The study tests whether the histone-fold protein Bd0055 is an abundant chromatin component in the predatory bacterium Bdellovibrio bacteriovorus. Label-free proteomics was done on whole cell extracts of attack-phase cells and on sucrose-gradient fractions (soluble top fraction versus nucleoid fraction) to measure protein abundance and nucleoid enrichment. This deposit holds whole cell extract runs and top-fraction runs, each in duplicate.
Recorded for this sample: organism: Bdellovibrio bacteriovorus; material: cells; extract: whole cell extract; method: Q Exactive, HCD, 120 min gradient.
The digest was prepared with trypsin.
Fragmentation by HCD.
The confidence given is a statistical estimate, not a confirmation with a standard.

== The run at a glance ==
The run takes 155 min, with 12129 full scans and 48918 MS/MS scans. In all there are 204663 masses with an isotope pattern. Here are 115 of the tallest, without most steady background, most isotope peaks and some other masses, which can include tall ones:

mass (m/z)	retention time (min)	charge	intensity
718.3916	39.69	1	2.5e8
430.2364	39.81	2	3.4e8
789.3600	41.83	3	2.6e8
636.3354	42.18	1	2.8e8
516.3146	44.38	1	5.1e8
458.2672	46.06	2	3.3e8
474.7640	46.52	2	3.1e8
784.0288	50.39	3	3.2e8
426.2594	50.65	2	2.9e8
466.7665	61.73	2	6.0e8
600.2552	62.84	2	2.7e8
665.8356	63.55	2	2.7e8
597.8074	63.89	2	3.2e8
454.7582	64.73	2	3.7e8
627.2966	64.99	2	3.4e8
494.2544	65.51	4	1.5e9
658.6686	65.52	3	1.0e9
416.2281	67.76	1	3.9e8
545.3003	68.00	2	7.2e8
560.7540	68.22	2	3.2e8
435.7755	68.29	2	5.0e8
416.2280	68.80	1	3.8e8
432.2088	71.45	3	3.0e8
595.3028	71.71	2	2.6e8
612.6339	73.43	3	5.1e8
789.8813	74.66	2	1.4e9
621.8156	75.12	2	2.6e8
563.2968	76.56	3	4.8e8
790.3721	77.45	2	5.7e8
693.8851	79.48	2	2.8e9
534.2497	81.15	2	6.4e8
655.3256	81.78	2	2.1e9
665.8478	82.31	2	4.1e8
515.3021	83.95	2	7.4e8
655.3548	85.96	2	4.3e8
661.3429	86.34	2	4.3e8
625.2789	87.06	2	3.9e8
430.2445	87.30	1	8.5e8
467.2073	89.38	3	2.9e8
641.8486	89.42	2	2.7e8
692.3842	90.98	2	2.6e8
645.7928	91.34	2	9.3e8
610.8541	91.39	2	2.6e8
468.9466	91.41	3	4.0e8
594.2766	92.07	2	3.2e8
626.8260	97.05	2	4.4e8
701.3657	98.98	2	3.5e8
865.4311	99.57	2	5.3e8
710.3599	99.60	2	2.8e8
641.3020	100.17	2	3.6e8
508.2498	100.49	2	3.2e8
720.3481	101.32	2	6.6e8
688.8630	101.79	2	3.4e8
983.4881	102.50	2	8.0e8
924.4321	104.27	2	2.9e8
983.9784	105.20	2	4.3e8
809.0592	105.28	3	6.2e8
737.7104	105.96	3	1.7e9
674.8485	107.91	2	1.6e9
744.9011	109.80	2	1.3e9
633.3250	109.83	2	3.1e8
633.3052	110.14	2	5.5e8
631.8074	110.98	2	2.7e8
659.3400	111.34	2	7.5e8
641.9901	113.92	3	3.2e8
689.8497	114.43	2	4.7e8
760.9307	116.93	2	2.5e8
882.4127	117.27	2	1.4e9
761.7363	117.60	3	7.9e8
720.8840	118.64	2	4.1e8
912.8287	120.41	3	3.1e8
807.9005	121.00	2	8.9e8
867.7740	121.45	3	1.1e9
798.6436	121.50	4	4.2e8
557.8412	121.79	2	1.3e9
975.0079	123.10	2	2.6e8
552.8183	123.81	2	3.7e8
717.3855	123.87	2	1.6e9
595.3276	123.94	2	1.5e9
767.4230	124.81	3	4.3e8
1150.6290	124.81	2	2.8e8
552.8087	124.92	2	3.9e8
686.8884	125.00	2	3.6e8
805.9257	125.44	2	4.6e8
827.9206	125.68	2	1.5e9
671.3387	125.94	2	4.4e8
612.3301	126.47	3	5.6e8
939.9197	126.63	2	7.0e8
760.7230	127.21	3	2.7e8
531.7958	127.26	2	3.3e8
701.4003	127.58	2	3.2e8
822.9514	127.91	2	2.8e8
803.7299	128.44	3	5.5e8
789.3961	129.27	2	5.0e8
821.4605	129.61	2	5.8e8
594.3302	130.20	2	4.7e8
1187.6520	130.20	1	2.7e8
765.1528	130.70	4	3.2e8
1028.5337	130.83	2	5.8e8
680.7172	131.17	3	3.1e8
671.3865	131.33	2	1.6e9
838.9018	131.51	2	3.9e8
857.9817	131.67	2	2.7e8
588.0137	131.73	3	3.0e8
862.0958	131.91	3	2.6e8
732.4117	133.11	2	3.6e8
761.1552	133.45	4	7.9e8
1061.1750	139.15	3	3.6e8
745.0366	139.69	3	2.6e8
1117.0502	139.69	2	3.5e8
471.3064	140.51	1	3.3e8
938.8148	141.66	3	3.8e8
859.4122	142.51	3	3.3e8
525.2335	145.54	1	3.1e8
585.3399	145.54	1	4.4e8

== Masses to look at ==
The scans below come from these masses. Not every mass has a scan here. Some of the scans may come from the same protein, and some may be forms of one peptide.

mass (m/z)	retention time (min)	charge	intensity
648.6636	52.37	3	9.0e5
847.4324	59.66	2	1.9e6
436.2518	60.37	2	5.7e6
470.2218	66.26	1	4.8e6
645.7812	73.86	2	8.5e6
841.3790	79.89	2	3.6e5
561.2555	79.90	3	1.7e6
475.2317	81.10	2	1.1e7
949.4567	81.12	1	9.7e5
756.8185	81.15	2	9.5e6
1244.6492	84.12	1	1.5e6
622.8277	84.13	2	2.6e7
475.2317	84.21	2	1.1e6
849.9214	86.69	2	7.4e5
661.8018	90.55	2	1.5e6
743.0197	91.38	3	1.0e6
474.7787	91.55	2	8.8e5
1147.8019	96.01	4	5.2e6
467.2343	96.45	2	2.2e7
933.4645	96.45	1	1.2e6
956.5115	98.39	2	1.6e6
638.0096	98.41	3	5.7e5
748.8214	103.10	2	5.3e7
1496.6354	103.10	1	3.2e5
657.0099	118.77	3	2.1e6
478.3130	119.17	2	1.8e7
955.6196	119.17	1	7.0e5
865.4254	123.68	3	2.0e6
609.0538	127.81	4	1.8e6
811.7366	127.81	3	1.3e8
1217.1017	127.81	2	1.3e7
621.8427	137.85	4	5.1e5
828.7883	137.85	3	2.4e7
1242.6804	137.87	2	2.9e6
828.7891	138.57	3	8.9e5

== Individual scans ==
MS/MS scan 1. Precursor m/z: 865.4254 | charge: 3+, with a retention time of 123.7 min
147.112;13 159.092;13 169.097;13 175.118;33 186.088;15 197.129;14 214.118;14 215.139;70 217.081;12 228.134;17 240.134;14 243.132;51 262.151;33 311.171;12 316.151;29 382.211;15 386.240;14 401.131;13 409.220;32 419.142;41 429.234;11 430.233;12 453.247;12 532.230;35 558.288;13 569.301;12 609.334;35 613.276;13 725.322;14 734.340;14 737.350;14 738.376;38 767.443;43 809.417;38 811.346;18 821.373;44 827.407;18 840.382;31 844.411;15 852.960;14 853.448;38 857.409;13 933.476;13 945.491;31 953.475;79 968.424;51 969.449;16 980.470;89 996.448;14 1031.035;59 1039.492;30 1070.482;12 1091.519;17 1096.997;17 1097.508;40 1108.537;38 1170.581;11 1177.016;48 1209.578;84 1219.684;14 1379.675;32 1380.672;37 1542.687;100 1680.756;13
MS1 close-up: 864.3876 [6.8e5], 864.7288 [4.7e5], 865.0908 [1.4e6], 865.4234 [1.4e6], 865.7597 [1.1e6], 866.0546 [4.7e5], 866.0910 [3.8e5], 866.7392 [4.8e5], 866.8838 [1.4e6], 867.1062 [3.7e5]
Rank 1: SDTDLVNVNAGQGLTQGNAESIFSR at M+1 (98%)
From: Cell wall surface anchor family protein (Bd2439, Q6MKF5)
Peaks accounted for: 175.12 = y1, 262.15 = y2, 401.13 = b4-H2O, 409.22 = y3, 419.14 = b4, 429.23 = internal-TDLV, 532.23 = b5, 609.33 = y5, 613.28 = b6-H2O, 738.38 = y6, 809.42 = y7, 844.41 = b8, 980.47 = y9, 1091.52 = y10-NH3, 1108.54 = y10, 1209.58 = y11, 1379.68 = y13, 1380.67 = y13 isotope

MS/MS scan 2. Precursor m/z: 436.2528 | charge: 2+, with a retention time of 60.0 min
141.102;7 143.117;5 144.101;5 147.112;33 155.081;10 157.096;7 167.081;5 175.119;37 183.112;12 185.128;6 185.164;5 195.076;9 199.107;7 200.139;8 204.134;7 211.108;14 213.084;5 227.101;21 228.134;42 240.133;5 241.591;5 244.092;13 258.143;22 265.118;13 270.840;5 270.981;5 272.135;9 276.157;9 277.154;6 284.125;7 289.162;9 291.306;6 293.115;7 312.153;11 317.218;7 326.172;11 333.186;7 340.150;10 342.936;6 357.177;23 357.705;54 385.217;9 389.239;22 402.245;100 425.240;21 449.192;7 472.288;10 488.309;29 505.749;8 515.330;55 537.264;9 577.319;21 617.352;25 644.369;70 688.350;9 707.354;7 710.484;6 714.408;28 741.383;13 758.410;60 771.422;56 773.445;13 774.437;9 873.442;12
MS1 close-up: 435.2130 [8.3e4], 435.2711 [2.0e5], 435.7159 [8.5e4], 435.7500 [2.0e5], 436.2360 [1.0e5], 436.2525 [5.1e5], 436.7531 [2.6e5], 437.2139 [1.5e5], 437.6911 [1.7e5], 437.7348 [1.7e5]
Rank 1: LNEILNR (99%)
From: Cell wall surface anchor family protein (Bd2439, Q6MKF5)
Peaks accounted for: 175.12 = y1, 200.14 = a2, 211.11 = b2-NH3, 228.13 = b2, 244.09 = internal-NE, 272.14 = y2-NH3, 289.16 = y2, 340.15 = b3-NH3, 357.18 = b3, 385.22 = y3-NH3, 402.25 = y3, 515.33 = y4, 644.37 = y5, 741.38 = y6-NH3, 758.41 = y6

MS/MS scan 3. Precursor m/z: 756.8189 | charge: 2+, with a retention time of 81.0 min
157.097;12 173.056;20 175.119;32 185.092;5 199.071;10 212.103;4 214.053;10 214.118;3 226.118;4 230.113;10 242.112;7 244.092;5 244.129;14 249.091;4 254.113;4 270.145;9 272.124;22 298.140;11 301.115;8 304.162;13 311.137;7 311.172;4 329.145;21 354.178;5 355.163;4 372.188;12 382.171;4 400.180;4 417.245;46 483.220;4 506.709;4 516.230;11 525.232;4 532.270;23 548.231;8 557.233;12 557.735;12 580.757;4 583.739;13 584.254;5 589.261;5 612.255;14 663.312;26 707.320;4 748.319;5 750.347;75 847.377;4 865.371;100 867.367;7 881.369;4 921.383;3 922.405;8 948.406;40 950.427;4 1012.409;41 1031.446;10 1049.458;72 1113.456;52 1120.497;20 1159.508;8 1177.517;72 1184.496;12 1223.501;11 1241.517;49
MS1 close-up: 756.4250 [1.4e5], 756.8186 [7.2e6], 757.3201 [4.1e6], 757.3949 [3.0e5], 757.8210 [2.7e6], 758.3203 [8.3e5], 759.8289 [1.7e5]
Rank 1: DGVGATM[+15.9949]DSMDLER (99%)
From: Elongation factor G 2 (fusA2, Q6MP77)
Peaks accounted for: 157.10 = internal-GV, 173.06 = b2, 175.12 = y1, 212.10 = internal-GAT-H2O, 214.12 = internal-GVG, 230.11 = internal-GAT, 244.13 = a3, 249.09 = internal-TM[+15.9949], 254.11 = b3-H2O, 272.12 = b3, 304.16 = y2, 311.14 = b4-H2O, 329.15 = b4, 372.19 = a5, 382.17 = b5-H2O, 400.18 = b5, 417.25 = y3, 483.22 = b6-H2O, 506.71 = y8++, 525.23 = y9-CH4SO++, 532.27 = y4, 548.23 = y9-H2O++, 557.23 = y9++, 557.74 = y9++ isotope, 583.74 = y10-H2O++, 612.26 = y11-H2O++, 663.31 = y5, 750.35 = y6, 865.37 = y7, 948.41 = y8-CH4SO, 1012.41 = y8, 1049.46 = y9-CH4SO, 1113.46 = y9, 1120.50 = y10-CH4SO, 1177.52 = y11-CH4SO, 1184.50 = y10, 1223.50 = y11-H2O, 1241.52 = y11

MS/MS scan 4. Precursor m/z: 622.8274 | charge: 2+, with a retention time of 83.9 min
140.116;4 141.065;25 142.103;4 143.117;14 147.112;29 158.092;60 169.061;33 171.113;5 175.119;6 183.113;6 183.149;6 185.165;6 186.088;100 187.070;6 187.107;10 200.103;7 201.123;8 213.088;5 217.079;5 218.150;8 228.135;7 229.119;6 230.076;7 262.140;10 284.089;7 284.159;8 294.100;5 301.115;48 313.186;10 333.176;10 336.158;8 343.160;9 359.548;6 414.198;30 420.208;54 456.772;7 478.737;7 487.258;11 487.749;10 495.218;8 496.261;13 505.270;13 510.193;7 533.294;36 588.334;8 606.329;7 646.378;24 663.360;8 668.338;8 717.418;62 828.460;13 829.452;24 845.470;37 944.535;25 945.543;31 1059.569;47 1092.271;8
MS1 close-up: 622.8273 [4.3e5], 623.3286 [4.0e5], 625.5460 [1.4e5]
Rank 1: NADVQAIISADK (99%)
From: TonB system transport protein ExbD2 (tolR, Q6MQI8)
Peaks accounted for: 147.11 = y1, 158.09 = a2, 169.06 = b2-NH3, 183.11 = internal-IS-H2O, 186.09 = b2, 187.07 = internal-AD, 200.10 = internal-QA, 201.12 = internal-IS, 228.14 = internal-VQ, 262.14 = y2, 284.09 = b3-NH3, 301.12 = b3, 313.19 = internal-QAI, 333.18 = y3, 343.16 = internal-DVQ, 414.20 = internal-ADVQ, 420.21 = y4, 533.29 = y5, 646.38 = y6, 717.42 = y7, 845.47 = y8, 944.54 = y9, 1059.57 = y10

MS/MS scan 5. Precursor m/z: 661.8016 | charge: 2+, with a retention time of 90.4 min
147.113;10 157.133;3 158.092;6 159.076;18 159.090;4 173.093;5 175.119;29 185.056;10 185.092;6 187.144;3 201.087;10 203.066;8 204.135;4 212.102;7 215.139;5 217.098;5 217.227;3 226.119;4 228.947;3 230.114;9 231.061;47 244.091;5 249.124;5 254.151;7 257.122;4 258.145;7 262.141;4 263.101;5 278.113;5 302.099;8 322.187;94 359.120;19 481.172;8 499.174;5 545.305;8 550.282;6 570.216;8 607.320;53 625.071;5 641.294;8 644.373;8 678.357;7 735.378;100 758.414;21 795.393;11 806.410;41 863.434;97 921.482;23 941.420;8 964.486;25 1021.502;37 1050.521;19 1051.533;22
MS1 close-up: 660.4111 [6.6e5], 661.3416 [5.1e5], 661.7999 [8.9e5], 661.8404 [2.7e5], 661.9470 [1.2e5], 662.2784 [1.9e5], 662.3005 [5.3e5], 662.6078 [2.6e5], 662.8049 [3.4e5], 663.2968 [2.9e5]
Rank 1: DDAGTGAGAGLDFR (99%)
From: Cell wall surface anchor family protein (Bd2439, Q6MKF5)
Peaks accounted for: 158.09 = y1-NH3, 159.08 = internal-GT, 175.12 = y1, 203.07 = a2, 212.10 = internal-AGT-H2O, 230.11 = internal-AGT, 231.06 = b2, 244.09 = internal-DAG, 257.12 = internal-GAGA, 263.10 = internal-DF, 302.10 = b3, 322.19 = y2, 359.12 = b4, 499.17 = b6-H2O, 570.22 = b7-H2O, 607.32 = y5, 678.36 = y6, 735.38 = y7, 806.41 = y8, 863.43 = y9, 964.49 = y10, 1021.50 = y11

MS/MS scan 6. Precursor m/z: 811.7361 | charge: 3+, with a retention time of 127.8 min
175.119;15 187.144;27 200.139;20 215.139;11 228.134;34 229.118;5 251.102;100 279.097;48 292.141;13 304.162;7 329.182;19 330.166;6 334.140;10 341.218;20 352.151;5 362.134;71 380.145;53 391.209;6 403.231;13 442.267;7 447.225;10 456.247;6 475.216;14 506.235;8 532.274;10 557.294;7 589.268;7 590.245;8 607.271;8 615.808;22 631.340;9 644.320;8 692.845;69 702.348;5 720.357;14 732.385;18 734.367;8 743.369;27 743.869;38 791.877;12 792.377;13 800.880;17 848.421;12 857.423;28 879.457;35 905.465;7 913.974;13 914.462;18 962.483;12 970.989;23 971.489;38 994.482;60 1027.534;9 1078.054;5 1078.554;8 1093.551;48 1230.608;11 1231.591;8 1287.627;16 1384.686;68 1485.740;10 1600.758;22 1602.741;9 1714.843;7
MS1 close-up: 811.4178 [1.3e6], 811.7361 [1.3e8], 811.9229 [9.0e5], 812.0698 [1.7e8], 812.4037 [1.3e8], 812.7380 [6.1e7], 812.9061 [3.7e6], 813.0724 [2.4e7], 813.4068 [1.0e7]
Rank 1: DYTINLIDTPGHVDFTVEVER (99%)
From: Elongation factor G 2 (fusA2, Q6MP77)
Peaks accounted for: 175.12 = y1, 187.14 = internal-TI-CO, 200.14 = internal-IN-CO, 215.14 = internal-TI, 228.13 = internal-IN, 229.12 = internal-ID, 251.10 = a2, 279.10 = b2, 292.14 = internal-PGH, 304.16 = y2, 329.18 = internal-TIN, 330.17 = internal-IDT, 341.22 = internal-INL, 352.15 = a3, 362.13 = b3-H2O, 380.15 = b3, 391.21 = internal-PGHV, 403.23 = y3, 442.27 = internal-TINL, 456.25 = internal-NLID, 475.22 = b4-H2O, 506.24 = internal-PGHVD, 532.27 = y4, 590.25 = b5-NH3, 607.27 = b5, 615.81 = y10++, 631.34 = y5, 644.32 = y11++, 692.85 = y12++, 702.35 = b6-H2O, 720.36 = b6, 732.39 = y6, 734.37 = y13-H2O++, 743.37 = y13++, 743.87 = y13++ isotope, 791.88 = y14-H2O++, 792.38 = y14-NH3++, 800.88 = y14++, 848.42 = y15-H2O++, 857.42 = y15++, 879.46 = y7, 913.97 = y16++, 962.48 = y17-NH3++, 970.99 = y17++, 971.49 = y17++ isotope, 994.48 = y8, 1027.53 = y18++, 1078.05 = y19++, 1078.55 = y19++ isotope, 1093.55 = y9, 1230.61 = y10, 1287.63 = y11, 1384.69 = y12, 1485.74 = y13, 1600.76 = y14

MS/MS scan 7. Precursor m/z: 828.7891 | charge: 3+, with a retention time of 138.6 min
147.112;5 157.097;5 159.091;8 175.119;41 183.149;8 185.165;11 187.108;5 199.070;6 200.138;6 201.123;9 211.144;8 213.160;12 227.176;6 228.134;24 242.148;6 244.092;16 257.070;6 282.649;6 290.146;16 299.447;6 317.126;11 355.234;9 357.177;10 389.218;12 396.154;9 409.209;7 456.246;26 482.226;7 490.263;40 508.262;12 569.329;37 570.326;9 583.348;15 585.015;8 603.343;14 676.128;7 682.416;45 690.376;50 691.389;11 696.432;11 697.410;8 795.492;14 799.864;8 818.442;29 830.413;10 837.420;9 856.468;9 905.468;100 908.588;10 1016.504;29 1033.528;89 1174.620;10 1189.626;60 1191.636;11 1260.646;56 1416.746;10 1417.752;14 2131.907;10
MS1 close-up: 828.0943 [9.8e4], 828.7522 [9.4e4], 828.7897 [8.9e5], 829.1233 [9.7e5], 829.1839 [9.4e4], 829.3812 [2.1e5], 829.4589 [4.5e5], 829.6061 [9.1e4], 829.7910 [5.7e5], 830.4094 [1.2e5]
Rank 1: VLDGAILLLC[+57.0215]GVAGVQSQSITVDR (99%)
From: Elongation factor G 2 (fusA2, Q6MP77)
Peaks accounted for: 157.10 = internal-GV, 175.12 = y1, 185.17 = a2, 200.14 = internal-VQ-CO, 201.12 = internal-SI, 213.16 = b2, 227.18 = internal-IL, 228.13 = internal-VQ, 242.15 = internal-GAI, 244.09 = internal-DGA, 290.15 = y2, 317.13 = internal-C[+57.0215]GV, 355.23 = internal-GAIL, 357.18 = internal-LDGA, 389.22 = y3, 456.25 = b5, 490.26 = y4, 508.26 = y9-H2O++, 569.33 = b6, 603.34 = y5, 682.42 = b7, 690.38 = y6, 795.49 = b8, 818.44 = y7, 905.47 = y8, 908.59 = b9, 1016.50 = y9-NH3, 1033.53 = y9, 1189.63 = y11, 1260.65 = y12, 1416.75 = y14, 1417.75 = y14 isotope

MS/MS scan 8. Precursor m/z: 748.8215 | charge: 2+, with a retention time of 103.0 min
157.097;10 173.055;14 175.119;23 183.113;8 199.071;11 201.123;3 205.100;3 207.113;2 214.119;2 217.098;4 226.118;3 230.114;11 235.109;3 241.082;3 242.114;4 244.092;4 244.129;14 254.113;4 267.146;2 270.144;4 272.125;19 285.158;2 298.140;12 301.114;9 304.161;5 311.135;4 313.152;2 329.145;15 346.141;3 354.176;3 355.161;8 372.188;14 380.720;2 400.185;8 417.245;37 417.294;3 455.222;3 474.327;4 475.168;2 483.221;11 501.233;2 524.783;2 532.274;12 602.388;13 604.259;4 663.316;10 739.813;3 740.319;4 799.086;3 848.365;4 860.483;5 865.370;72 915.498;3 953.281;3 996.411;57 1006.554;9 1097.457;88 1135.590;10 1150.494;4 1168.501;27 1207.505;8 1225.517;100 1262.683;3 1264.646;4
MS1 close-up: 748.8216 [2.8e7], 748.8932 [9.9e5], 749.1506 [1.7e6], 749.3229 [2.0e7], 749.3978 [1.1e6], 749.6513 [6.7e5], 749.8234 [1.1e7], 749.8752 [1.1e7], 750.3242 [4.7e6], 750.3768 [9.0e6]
Against scan 3, the neutral mass is about 15.99 Da lighter. Shared peaks include that scan's b4, b5, y1, y2, y3, y4, y5 and y7. Shifted by that mass: scan 3's y8 to 996.41, y9 to 1097.46, y10 to 1168.50, y11 to 1225.52.
Rank 1: DGVGATMDSMDLER (99%)
From: Elongation factor G 2 (fusA2, Q6MP77)
Peaks accounted for: 157.10 = internal-GV, 173.06 = b2, 175.12 = y1, 214.12 = internal-GVG, 230.11 = internal-GAT, 244.13 = a3, 254.11 = b3-H2O, 272.13 = b3, 304.16 = y2, 311.14 = b4-H2O, 329.15 = b4, 372.19 = a5, 400.19 = b5, 417.25 = y3, 483.22 = b6-H2O, 501.23 = b6, 532.27 = y4, 604.26 = y11-H2O++, 663.32 = y5, 739.81 = prec-H2O++, 740.32 = prec-H2O++ isotope, 865.37 = y7, 996.41 = y8, 1097.46 = y9, 1150.49 = y10-H2O, 1168.50 = y10, 1207.51 = y11-H2O, 1225.52 = y11

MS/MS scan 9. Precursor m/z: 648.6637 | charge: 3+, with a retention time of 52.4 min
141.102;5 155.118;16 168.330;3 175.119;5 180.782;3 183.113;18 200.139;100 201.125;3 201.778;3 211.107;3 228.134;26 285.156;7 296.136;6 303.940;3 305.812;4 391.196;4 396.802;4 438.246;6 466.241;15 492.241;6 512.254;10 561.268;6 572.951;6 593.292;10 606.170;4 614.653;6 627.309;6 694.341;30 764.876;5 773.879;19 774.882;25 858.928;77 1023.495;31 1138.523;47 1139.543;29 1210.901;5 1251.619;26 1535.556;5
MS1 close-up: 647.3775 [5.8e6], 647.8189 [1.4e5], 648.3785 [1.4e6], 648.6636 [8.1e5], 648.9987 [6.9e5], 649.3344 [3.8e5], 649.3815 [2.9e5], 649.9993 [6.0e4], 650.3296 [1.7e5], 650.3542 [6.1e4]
Rank 1: NIGISAHIDSGK[+57.0215]TTTSER (70%)
From: Elongation factor G 2 (fusA2, Q6MP77), if the peptide is right
Peaks accounted for: 175.12 = y1, 183.11 = internal-IS-H2O, 200.14 = a2, 201.13 = internal-IS, 211.11 = b2-NH3, 228.13 = b2, 285.16 = b3, 296.14 = internal-SAH, 391.20 = y3, 492.24 = y4, 512.25 = y9++, 561.27 = y10-NH3++, 572.95 = y16+++, 593.29 = y5, 694.34 = y6, 764.88 = y14-H2O++, 773.88 = y14++, 858.93 = y16++, 1023.50 = y9, 1138.52 = y10, 1251.62 = y11

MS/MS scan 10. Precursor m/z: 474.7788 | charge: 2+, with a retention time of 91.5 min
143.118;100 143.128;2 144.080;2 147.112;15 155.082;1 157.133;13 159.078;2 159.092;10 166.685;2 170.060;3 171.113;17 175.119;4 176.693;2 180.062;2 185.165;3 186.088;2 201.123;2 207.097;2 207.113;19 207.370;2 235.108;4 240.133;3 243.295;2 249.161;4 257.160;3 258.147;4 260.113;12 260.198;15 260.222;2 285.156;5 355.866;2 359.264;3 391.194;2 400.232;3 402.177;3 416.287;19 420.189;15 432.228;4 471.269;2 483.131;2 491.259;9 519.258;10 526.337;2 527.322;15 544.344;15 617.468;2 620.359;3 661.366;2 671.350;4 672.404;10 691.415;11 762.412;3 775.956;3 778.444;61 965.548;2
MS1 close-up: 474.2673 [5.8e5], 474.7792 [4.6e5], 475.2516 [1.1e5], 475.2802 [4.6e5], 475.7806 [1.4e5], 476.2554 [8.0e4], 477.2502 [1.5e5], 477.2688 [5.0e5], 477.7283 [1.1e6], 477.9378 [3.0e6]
Rank 1: GISFQGVIK (99%)
From: Cell wall surface anchor family protein (Bd2439, Q6MKF5)
Peaks accounted for: 143.12 = a2, 147.11 = y1, 171.11 = b2, 186.09 = internal-QG, 201.12 = internal-IS, 207.11 = internal-SF-CO, 235.11 = internal-SF, 240.13 = b3-H2O, 258.15 = b3, 260.20 = y2, 285.16 = internal-QGV, 359.26 = y3, 416.29 = y4, 420.19 = internal-SFQG, 527.32 = y5-NH3, 544.34 = y5, 671.35 = b7-H2O, 691.42 = y6, 778.44 = y7

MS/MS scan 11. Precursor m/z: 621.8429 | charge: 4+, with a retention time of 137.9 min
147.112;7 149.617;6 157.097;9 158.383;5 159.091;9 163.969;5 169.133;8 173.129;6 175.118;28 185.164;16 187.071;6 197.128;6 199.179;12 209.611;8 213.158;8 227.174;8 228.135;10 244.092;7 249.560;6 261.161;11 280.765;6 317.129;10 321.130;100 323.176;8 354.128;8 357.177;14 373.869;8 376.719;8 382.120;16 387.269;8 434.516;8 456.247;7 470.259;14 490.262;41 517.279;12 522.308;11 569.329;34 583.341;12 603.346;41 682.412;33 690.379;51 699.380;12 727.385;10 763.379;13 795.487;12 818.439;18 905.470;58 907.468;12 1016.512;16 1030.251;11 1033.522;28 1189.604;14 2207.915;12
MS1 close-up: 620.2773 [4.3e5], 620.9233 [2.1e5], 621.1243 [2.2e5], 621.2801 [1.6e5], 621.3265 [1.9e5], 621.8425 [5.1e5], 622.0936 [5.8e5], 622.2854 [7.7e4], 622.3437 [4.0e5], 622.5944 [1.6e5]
The same neutral mass as scan 7, at another charge. Recurring here: scan 7's y1, y4, y5, y6, y7, y8, y9 and y11.
Rank 1: VLDGAILLLC[+57.0215]GVAGVQSQSITVDR (99%)
From: Elongation factor G 2 (fusA2, Q6MP77)
Peaks accounted for: 157.10 = internal-GV, 175.12 = y1, 185.16 = a2, 199.18 = internal-IL-CO, 213.16 = b2, 227.17 = internal-IL, 228.14 = internal-VQ, 244.09 = internal-DGA, 317.13 = internal-C[+57.0215]GV, 357.18 = internal-LDGA, 456.25 = b5, 490.26 = y4, 569.33 = b6, 603.35 = y5, 682.41 = b7, 690.38 = y6, 795.49 = b8, 818.44 = y7, 905.47 = y8, 1016.51 = y9-NH3, 1033.52 = y9, 1189.60 = y11

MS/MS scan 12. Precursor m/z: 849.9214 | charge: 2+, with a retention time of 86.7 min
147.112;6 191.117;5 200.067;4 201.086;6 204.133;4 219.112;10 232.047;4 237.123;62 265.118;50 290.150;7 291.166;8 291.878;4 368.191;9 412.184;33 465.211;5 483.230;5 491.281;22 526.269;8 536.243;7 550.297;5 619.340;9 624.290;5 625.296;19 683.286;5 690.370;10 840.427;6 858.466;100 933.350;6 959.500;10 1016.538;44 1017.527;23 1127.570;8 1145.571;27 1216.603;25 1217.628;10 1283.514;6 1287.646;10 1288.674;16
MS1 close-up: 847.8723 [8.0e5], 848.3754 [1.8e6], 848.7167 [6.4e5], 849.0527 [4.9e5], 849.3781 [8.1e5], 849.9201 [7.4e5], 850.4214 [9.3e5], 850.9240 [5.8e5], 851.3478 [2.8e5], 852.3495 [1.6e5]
Rank 1: TYFAAEGTPAAQSLSGK (99%)
From: Cell wall surface anchor family protein (Bd2439, Q6MKF5)
Peaks accounted for: 147.11 = y1, 191.12 = internal-FA-CO, 201.09 = internal-AE, 204.13 = y2, 219.11 = internal-FA, 237.12 = a2, 265.12 = b2, 290.15 = internal-FAA, 291.17 = y3, 368.19 = internal-PAAQ, 412.18 = b3, 465.21 = b4-H2O, 483.23 = b4, 491.28 = y5, 536.24 = b5-H2O, 619.34 = y6, 690.37 = y7, 858.47 = y9, 959.50 = y10, 1016.54 = y11, 1127.57 = y12-H2O, 1145.57 = y12, 1216.60 = y13, 1287.65 = y14

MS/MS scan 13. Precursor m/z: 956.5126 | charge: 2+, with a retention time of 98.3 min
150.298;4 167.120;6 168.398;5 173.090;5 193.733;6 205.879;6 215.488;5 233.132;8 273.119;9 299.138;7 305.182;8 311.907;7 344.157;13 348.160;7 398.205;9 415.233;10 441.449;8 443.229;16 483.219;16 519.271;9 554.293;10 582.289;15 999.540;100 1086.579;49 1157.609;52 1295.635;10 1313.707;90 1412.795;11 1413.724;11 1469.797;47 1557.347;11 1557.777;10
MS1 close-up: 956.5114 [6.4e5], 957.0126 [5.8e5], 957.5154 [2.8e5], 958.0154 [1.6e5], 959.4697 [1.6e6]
Rank 1: ATGNVGVGVASPGVNLDVASK (99%)
From: Cell wall surface anchor family protein (Bd2439, Q6MKF5)
Peaks accounted for: 173.09 = b2, 273.12 = internal-TGN, 305.18 = y3, 344.16 = b4, 415.23 = a5, 443.23 = b5, 483.22 = b6-NH3, 519.27 = y5, 582.29 = b7-NH3, 999.54 = y10, 1086.58 = y11, 1157.61 = y12, 1313.71 = y14, 1412.80 = y15, 1469.80 = y16

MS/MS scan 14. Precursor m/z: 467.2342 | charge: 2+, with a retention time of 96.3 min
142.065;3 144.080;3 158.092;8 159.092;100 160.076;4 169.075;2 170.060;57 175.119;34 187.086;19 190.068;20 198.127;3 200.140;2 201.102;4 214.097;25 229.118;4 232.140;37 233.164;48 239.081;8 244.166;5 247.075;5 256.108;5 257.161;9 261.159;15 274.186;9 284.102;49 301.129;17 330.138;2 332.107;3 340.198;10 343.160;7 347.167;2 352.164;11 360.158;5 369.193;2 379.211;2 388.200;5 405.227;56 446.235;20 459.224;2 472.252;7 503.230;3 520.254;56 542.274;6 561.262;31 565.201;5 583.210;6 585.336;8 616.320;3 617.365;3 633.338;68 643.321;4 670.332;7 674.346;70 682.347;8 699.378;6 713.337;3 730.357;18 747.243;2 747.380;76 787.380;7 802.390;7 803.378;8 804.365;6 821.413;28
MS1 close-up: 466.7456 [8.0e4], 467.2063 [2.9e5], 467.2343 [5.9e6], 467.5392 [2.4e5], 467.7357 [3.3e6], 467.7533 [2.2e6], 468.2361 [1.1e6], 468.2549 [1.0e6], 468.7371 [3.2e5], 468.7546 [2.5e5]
Rank 1: WNIDMVR (99%)
From: Elongation factor G 2 (fusA2, Q6MP77)
Peaks accounted for: 158.09 = y1-NH3, 159.09 = imm. W, 175.12 = y1, 229.12 = internal-ID, 247.08 = internal-DM, 257.16 = y2-NH3, 274.19 = y2, 284.10 = b2-NH3, 301.13 = b2, 343.16 = internal-NID, 360.16 = internal-IDM, 388.20 = y3-NH3, 405.23 = y3, 459.22 = internal-IDMV, 503.23 = y4-NH3, 520.25 = y4, 633.34 = y5, 730.36 = y6-NH3, 747.38 = y6
Likely interfering peptide: IFLDVDGR, 2+, precursor 467.75. Ions: 232.14 = y2, 261.16 = b2, 347.17 = y3, 446.24 = y4, 561.26 = y5, 674.35 = y6, 821.41 = y7

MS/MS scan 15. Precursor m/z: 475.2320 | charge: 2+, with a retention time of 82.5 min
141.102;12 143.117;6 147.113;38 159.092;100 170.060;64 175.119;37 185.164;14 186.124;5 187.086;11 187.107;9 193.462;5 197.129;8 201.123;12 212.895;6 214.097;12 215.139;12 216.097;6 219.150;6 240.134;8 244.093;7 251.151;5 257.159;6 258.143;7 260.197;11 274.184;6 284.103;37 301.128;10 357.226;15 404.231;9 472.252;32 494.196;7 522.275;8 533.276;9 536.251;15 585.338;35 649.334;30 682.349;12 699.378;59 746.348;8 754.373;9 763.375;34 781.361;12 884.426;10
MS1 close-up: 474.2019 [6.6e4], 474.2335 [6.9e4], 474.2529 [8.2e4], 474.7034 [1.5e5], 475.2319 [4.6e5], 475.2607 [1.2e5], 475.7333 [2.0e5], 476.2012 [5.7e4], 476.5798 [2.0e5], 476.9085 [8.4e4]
Compared with scan 14, this peptide measures about 16.00 Da heavier. The peaks in common include scan 14's b2, y1 and y2. Moved by the same mass: scan 14's y4 to 536.25, y5 to 649.33, y6 to 763.38.
Rank 1: WNIDM[+15.9949]VR (99%)
From: Elongation factor G 2 (fusA2, Q6MP77)
Peaks accounted for: 159.09 = imm. W, 175.12 = y1, 257.16 = y2-NH3, 274.18 = y2, 284.10 = b2-NH3, 301.13 = b2, 357.23 = y3-CH4SO, 472.25 = y4-CH4SO, 536.25 = y4, 585.34 = y5-CH4SO, 649.33 = y5, 699.38 = y6-CH4SO, 746.35 = y6-NH3, 763.38 = y6

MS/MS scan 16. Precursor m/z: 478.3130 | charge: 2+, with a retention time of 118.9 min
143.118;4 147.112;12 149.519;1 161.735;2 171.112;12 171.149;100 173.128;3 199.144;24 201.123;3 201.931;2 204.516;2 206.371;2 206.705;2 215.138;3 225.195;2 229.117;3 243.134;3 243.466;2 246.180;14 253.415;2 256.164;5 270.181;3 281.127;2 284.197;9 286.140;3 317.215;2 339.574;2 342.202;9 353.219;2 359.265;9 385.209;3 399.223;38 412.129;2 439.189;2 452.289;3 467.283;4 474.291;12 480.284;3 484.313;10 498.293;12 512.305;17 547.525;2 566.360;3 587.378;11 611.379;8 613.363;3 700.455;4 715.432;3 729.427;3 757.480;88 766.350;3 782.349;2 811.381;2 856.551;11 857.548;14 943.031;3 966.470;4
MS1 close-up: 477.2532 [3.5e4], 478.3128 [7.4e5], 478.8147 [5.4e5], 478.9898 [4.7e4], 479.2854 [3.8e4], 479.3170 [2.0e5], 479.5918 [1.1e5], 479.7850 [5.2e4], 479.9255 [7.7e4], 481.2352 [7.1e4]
Rank 1: VVGLLDIVK (99%)
From: TonB system transport protein ExbD2 (tolR, Q6MQI8)
Peaks accounted for: 143.12 = internal-GL-CO, 147.11 = y1, 171.11 = internal-GL, 171.15 = a2, 199.14 = b2, 201.12 = internal-LD-CO, 229.12 = internal-LD, 246.18 = y2, 256.16 = b3, 270.18 = internal-VGL, 284.20 = internal-GLL, 342.20 = internal-LLD, 359.27 = y3, 399.22 = internal-GLLD, 474.29 = y4, 587.38 = y5, 700.46 = y6, 757.48 = y7, 856.55 = y8

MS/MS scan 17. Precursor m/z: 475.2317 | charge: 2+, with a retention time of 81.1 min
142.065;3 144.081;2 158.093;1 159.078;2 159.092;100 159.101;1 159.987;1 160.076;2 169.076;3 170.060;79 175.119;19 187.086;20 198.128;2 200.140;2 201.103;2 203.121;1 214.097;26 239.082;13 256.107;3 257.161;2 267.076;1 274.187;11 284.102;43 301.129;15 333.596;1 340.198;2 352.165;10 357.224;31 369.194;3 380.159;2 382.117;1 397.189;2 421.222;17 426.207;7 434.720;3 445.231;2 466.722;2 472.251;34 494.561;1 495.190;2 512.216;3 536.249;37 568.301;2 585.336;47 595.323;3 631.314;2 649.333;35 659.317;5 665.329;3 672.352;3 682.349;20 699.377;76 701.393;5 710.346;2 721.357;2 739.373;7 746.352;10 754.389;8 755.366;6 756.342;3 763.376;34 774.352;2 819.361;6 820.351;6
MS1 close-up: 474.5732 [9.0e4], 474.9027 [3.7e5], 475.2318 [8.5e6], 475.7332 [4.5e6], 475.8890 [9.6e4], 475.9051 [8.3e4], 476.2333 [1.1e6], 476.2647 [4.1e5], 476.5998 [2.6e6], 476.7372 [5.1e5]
The same precursor as scan 15. Recurring here: that scan's b2, y1, y2, y4, y5 and y6.
Rank 1: WNIDM[+15.9949]VR (99%)
From: Elongation factor G 2 (fusA2, Q6MP77)
Peaks accounted for: 158.09 = y1-NH3, 159.09 = imm. W, 175.12 = y1, 257.16 = y2-NH3, 274.19 = y2, 284.10 = b2-NH3, 301.13 = b2, 357.22 = y3-CH4SO, 397.19 = b3-NH3, 421.22 = y3, 466.72 = prec-NH3++, 472.25 = y4-CH4SO, 512.22 = b4-NH3, 536.25 = y4, 585.34 = y5-CH4SO, 649.33 = y5, 699.38 = y6-CH4SO, 746.35 = y6-NH3, 763.38 = y6

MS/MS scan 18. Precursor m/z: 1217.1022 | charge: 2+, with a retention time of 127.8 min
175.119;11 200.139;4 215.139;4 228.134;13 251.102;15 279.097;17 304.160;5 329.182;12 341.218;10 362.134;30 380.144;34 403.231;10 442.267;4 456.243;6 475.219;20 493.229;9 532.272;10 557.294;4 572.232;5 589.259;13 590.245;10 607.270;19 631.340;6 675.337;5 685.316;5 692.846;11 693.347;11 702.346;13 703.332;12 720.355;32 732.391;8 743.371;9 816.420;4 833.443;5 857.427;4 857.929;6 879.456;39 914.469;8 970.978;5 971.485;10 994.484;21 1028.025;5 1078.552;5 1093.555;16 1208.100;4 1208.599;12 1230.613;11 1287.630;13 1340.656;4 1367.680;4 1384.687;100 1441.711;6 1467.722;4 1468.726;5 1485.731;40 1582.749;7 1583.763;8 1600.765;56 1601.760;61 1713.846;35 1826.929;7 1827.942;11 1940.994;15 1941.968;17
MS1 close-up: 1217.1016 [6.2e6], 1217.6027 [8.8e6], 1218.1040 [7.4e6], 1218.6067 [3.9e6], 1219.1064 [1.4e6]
Same neutral mass as scan 6, at another charge and at about the same time. Recurring here: scan 6's y10, y11, y12, y12++, y13, y13++, y14 and y15++.
Rank 1: DYTINLIDTPGHVDFTVEVER (99%)
From: Elongation factor G 2 (fusA2, Q6MP77)
Peaks accounted for: 175.12 = y1, 200.14 = internal-IN-CO, 215.14 = internal-TI, 228.13 = internal-IN, 251.10 = a2, 279.10 = b2, 304.16 = y2, 329.18 = internal-TIN, 341.22 = internal-INL, 362.13 = b3-H2O, 380.14 = b3, 403.23 = y3, 442.27 = internal-TINL, 456.24 = internal-NLID, 475.22 = b4-H2O, 493.23 = b4, 532.27 = y4, 589.26 = b5-H2O, 590.25 = b5-NH3, 607.27 = b5, 631.34 = y5, 692.85 = y12++, 693.35 = y12++ isotope, 702.35 = b6-H2O, 703.33 = b6-NH3, 720.36 = b6, 732.39 = y6, 743.37 = y13++, 816.42 = b7-NH3, 833.44 = b7, 857.43 = y15++, 857.93 = y15++ isotope, 879.46 = y7, 994.48 = y8, 1093.56 = y9, 1208.10 = prec-H2O++, 1208.60 = prec-NH3++, 1230.61 = y10, 1287.63 = y11, 1340.66 = b12, 1384.69 = y12, 1467.72 = y13-H2O, 1468.73 = y13-H2O isotope, 1485.73 = y13, 1582.75 = y14-H2O, 1583.76 = y14-H2O isotope, 1600.77 = y14, 1601.76 = y14 isotope, 1713.85 = y15, 1826.93 = y16, 1827.94 = y16 isotope

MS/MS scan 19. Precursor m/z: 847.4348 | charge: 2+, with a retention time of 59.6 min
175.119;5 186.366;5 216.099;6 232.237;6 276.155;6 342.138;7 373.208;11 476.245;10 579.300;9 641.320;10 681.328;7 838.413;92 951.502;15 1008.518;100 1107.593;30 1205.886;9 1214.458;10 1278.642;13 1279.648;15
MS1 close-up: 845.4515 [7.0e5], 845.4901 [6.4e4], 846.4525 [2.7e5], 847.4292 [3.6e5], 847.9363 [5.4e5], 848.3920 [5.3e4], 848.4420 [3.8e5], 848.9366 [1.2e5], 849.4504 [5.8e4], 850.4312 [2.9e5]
Rank 1: ISNTGNVGIGTTTTTEK (90%)
From: Cell wall surface anchor family protein (Bd2439, Q6MKF5)
Peaks accounted for: 216.10 = internal-NT, 276.16 = y2, 373.21 = internal-IGTT, 476.25 = y9++, 579.30 = y5, 838.41 = y8, 951.50 = y9, 1008.52 = y10, 1107.59 = y11, 1278.64 = y13, 1279.65 = y13 isotope

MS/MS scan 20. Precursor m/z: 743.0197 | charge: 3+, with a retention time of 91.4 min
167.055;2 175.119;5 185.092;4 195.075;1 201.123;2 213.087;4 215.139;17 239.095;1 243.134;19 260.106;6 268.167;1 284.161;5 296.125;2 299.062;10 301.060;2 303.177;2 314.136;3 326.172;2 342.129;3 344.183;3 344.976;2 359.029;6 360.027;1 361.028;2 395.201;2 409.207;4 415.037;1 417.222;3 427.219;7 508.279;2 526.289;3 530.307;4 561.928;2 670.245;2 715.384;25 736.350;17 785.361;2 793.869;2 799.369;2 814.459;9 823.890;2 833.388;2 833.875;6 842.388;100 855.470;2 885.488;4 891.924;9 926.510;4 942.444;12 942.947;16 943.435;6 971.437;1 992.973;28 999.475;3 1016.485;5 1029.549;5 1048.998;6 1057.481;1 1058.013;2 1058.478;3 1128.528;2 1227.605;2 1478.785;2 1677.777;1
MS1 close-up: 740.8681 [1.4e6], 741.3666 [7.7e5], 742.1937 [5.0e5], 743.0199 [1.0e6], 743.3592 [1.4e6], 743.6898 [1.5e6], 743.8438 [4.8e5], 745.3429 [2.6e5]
Rank 1: LETTVPDEYQGAAVGQINQR + a potassium ion in place of a proton (+37.956 Da) (site open) (90%)
From: a variant or close relative of Elongation factor G 2 (fusA2, Q6MP77)
Peaks accounted for: 175.12 = y1, 185.09 = internal-PD-CO, 201.12 = internal-TV, 213.09 = internal-PD, 215.14 = a2, 243.13 = b2, 303.18 = y2, 326.17 = b3-H2O, 344.18 = b3, 417.22 = y3, 427.22 = b4-H2O, 526.29 = b5-H2O, 530.31 = y4, 715.38 = y6, 736.35 = y13++, 814.46 = y7, 833.39 = y15-H2O++, 833.88 = y15-NH3++, 842.39 = y15++, 885.49 = y8, 891.92 = y16++, 942.44 = y17++, 942.95 = y17++ isotope, 992.97 = y18++, 1057.48 = y19++

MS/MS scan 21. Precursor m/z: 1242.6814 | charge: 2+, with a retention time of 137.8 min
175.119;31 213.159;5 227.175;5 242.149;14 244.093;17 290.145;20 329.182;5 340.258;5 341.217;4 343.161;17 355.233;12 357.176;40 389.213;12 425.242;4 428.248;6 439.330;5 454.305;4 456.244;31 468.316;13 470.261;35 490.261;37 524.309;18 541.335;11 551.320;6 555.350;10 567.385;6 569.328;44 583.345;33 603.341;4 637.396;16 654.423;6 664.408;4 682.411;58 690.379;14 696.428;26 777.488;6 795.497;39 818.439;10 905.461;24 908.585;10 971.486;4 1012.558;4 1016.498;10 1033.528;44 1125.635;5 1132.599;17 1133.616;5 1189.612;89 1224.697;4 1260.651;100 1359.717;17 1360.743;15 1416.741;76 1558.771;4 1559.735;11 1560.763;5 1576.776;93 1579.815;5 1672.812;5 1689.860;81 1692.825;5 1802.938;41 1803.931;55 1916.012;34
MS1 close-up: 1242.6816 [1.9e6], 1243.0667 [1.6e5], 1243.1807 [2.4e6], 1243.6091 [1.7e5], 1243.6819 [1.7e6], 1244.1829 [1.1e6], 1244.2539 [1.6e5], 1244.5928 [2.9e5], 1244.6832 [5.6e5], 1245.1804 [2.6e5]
Same neutral mass as scan 7, in a different charge state. The peaks in common include scan 7's y5, y6, y7, y8, y9, y11, y12 and y14.
Rank 1: VLDGAILLLC[+57.0215]GVAGVQSQSITVDR (99%)
From: Elongation factor G 2 (fusA2, Q6MP77)
Peaks accounted for: 175.12 = y1, 213.16 = b2, 227.18 = internal-IL, 242.15 = internal-GAI, 244.09 = internal-DGA, 290.15 = y2, 329.18 = internal-QSI, 340.26 = internal-ILL, 355.23 = internal-GAIL, 357.18 = internal-LDGA, 389.21 = y3, 428.25 = a5, 456.24 = b5, 490.26 = y4, 541.34 = a6, 551.32 = b6-H2O, 569.33 = b6, 603.34 = y5, 664.41 = b7-H2O, 682.41 = b7, 690.38 = y6, 777.49 = b8-H2O, 795.50 = b8, 818.44 = y7, 905.46 = y8, 908.59 = b9, 1016.50 = y9-NH3, 1033.53 = y9, 1125.64 = b11, 1132.60 = y10, 1189.61 = y11, 1224.70 = b12, 1260.65 = y12, 1359.72 = y13, 1416.74 = y14, 1558.77 = y15-H2O, 1559.74 = y15-NH3, 1576.78 = y15, 1672.81 = y16-NH3, 1689.86 = y16, 1802.94 = y17, 1803.93 = y17 isotope, 1916.01 = y18

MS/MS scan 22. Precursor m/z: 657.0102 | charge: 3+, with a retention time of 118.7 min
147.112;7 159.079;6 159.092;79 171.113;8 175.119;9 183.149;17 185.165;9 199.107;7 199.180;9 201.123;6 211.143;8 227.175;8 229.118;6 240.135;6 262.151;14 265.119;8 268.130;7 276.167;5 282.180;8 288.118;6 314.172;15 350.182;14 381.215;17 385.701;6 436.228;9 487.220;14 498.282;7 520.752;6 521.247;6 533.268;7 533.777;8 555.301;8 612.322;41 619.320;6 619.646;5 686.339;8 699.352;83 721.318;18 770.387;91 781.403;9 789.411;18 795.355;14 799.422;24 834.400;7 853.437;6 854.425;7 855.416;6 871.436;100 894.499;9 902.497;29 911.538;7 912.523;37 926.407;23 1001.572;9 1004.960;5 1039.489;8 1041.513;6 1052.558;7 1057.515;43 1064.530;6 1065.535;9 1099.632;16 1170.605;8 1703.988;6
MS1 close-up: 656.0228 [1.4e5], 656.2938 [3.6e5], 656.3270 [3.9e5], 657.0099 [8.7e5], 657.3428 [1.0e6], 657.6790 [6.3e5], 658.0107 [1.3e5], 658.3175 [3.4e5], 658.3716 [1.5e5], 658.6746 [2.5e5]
Rank 1: LPTSITDALWTASGGHVSR (99%)
From: Cell wall surface anchor family protein (Bd2439, Q6MKF5)
Peaks accounted for: 159.09 = imm. W, 171.11 = internal-PT-CO, 175.12 = y1, 183.15 = a2, 199.11 = internal-PT, 201.12 = internal-SI, 211.14 = b2, 262.15 = y2, 288.12 = internal-TDA, 350.18 = y7++, 381.22 = b4-H2O, 385.70 = y8++, 436.23 = y9++, 498.28 = y4, 520.75 = y10-NH3++, 555.30 = y5, 612.32 = y6, 619.32 = y18+++, 699.35 = y7, 770.39 = y8, 781.40 = b8-H2O, 799.42 = b8, 853.44 = y9-H2O, 854.43 = b17++, 871.44 = y9, 894.50 = b9-H2O, 1039.49 = y10-H2O, 1057.52 = y10, 1170.61 = y11

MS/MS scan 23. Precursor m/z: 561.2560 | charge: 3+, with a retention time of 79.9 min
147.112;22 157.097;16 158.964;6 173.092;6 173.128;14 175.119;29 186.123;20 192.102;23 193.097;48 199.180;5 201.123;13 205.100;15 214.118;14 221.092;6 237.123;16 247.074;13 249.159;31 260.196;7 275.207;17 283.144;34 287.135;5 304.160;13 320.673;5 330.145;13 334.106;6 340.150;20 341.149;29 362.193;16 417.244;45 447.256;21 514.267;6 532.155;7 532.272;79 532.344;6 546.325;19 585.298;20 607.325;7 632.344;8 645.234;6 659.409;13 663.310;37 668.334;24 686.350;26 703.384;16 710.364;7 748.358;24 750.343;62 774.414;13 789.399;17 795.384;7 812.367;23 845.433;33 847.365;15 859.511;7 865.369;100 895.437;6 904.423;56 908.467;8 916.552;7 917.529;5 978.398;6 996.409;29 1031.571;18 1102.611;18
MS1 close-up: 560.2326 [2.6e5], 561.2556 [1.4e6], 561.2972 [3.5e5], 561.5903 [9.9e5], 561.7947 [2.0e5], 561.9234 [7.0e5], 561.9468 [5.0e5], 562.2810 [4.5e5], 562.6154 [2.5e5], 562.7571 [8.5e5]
Compared with scan 8, this peptide measures about 185.12 Da heavier. Recurring here: scan 8's y1, y2, y3, y4, y5, y7 and y8. Moved by the same mass: scan 8's b5 to 585.30 (b7 here), b6 to 686.35 (b8 here).
Rank 1: GKDGVGATMDSMDLER (99%)
From: Elongation factor G 2 (fusA2, Q6MP77)
Peaks accounted for: 157.10 = internal-GV, 173.09 = internal-AT, 175.12 = y1, 186.12 = b2, 214.12 = internal-GVG, 247.07 = internal-MD, 287.14 = y2-NH3, 304.16 = y2, 334.11 = internal-MDS, 417.24 = y3, 532.27 = y4, 585.30 = b7, 663.31 = y5, 668.33 = b8-H2O, 686.35 = b8, 750.34 = y6, 847.37 = y7-H2O, 865.37 = y7, 978.40 = y8-H2O, 996.41 = y8
Likely interfering peptide: YTGMEADGSLLVGDKK, 3+, precursor 561.95. Ions: 147.11 = y1, 275.21 = y2, 447.26 = y4, 546.33 = y5, 659.41 = y6, 1031.57 = y10, 1102.61 = y11

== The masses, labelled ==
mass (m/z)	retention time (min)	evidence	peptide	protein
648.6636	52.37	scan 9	NIGISAHIDSGK[+57.0215]TTTSER (uncertain)	fusA2, if the peptide is right
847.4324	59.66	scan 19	ISNTGNVGIGTTTTTEK	Cell wall surface anchor family protein (Q6MKF5)
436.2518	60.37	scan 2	LNEILNR	Cell wall surface anchor family protein (Q6MKF5)
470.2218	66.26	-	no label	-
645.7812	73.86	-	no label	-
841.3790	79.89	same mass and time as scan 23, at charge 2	GKDGVGATMDSMDLER	fusA2
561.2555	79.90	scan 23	GKDGVGATMDSMDLER	fusA2
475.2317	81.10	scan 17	WNIDM[+15.9949]VR	fusA2
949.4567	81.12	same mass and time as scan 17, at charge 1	WNIDM[+15.9949]VR	fusA2
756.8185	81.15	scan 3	DGVGATM[+15.9949]DSMDLER	fusA2
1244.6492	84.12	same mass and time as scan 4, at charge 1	NADVQAIISADK	tolR
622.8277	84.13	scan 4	NADVQAIISADK	tolR
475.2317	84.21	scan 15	WNIDM[+15.9949]VR	fusA2
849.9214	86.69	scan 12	TYFAAEGTPAAQSLSGK	Cell wall surface anchor family protein (Q6MKF5)
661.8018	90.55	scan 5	DDAGTGAGAGLDFR	Cell wall surface anchor family protein (Q6MKF5)
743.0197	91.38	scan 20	LETTVPDEYQGAAVGQINQR with a potassium ion in place of a proton (+37.956 Da) (unlocalised)	a variant or close relative of fusA2
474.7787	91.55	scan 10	GISFQGVIK	Cell wall surface anchor family protein (Q6MKF5)
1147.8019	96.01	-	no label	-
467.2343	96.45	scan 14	WNIDMVR	fusA2
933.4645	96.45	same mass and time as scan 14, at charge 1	WNIDMVR	fusA2
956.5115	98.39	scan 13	ATGNVGVGVASPGVNLDVASK	Cell wall surface anchor family protein (Q6MKF5)
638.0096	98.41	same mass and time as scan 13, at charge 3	ATGNVGVGVASPGVNLDVASK	Cell wall surface anchor family protein (Q6MKF5)
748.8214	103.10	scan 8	DGVGATMDSMDLER	fusA2
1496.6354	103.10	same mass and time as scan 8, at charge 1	DGVGATMDSMDLER	fusA2
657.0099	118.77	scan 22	LPTSITDALWTASGGHVSR	Cell wall surface anchor family protein (Q6MKF5)
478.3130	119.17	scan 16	VVGLLDIVK	tolR
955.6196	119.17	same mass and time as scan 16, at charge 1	VVGLLDIVK	tolR
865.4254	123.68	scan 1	SDTDLVNVNAGQGLTQGNAESIFSR at M+1	Cell wall surface anchor family protein (Q6MKF5)
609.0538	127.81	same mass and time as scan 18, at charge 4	DYTINLIDTPGHVDFTVEVER	fusA2
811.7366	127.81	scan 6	DYTINLIDTPGHVDFTVEVER	fusA2
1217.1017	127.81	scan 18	DYTINLIDTPGHVDFTVEVER	fusA2
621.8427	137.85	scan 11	VLDGAILLLC[+57.0215]GVAGVQSQSITVDR	fusA2
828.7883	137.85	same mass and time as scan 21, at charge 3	VLDGAILLLC[+57.0215]GVAGVQSQSITVDR	fusA2
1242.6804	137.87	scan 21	VLDGAILLLC[+57.0215]GVAGVQSQSITVDR	fusA2
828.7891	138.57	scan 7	VLDGAILLLC[+57.0215]GVAGVQSQSITVDR	fusA2

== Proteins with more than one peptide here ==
- Scans 1, 2, 5, 10, 12, 13, 19 and 22: 8 peptides of Cell wall surface anchor family protein (Bd2439, Q6MKF5). These scans cover residues 23-31, 163-187, 191-197, 583-622, 733-763 and 936-952 of its 1107 residues.
- Scans 3, 6, 7, 8, 11, 14, 15, 17, 18, 20, 21 and 23: 6 peptides of Elongation factor G 2 (fusA2, Q6MP77) or of its close relatives. Scan 9 may belong here too.
- Scans 4 and 16: 2 peptides of TonB system transport protein ExbD2 (tolR, Q6MQI8). These scans cover residues 94-105 and 112-120 of its 134 residues.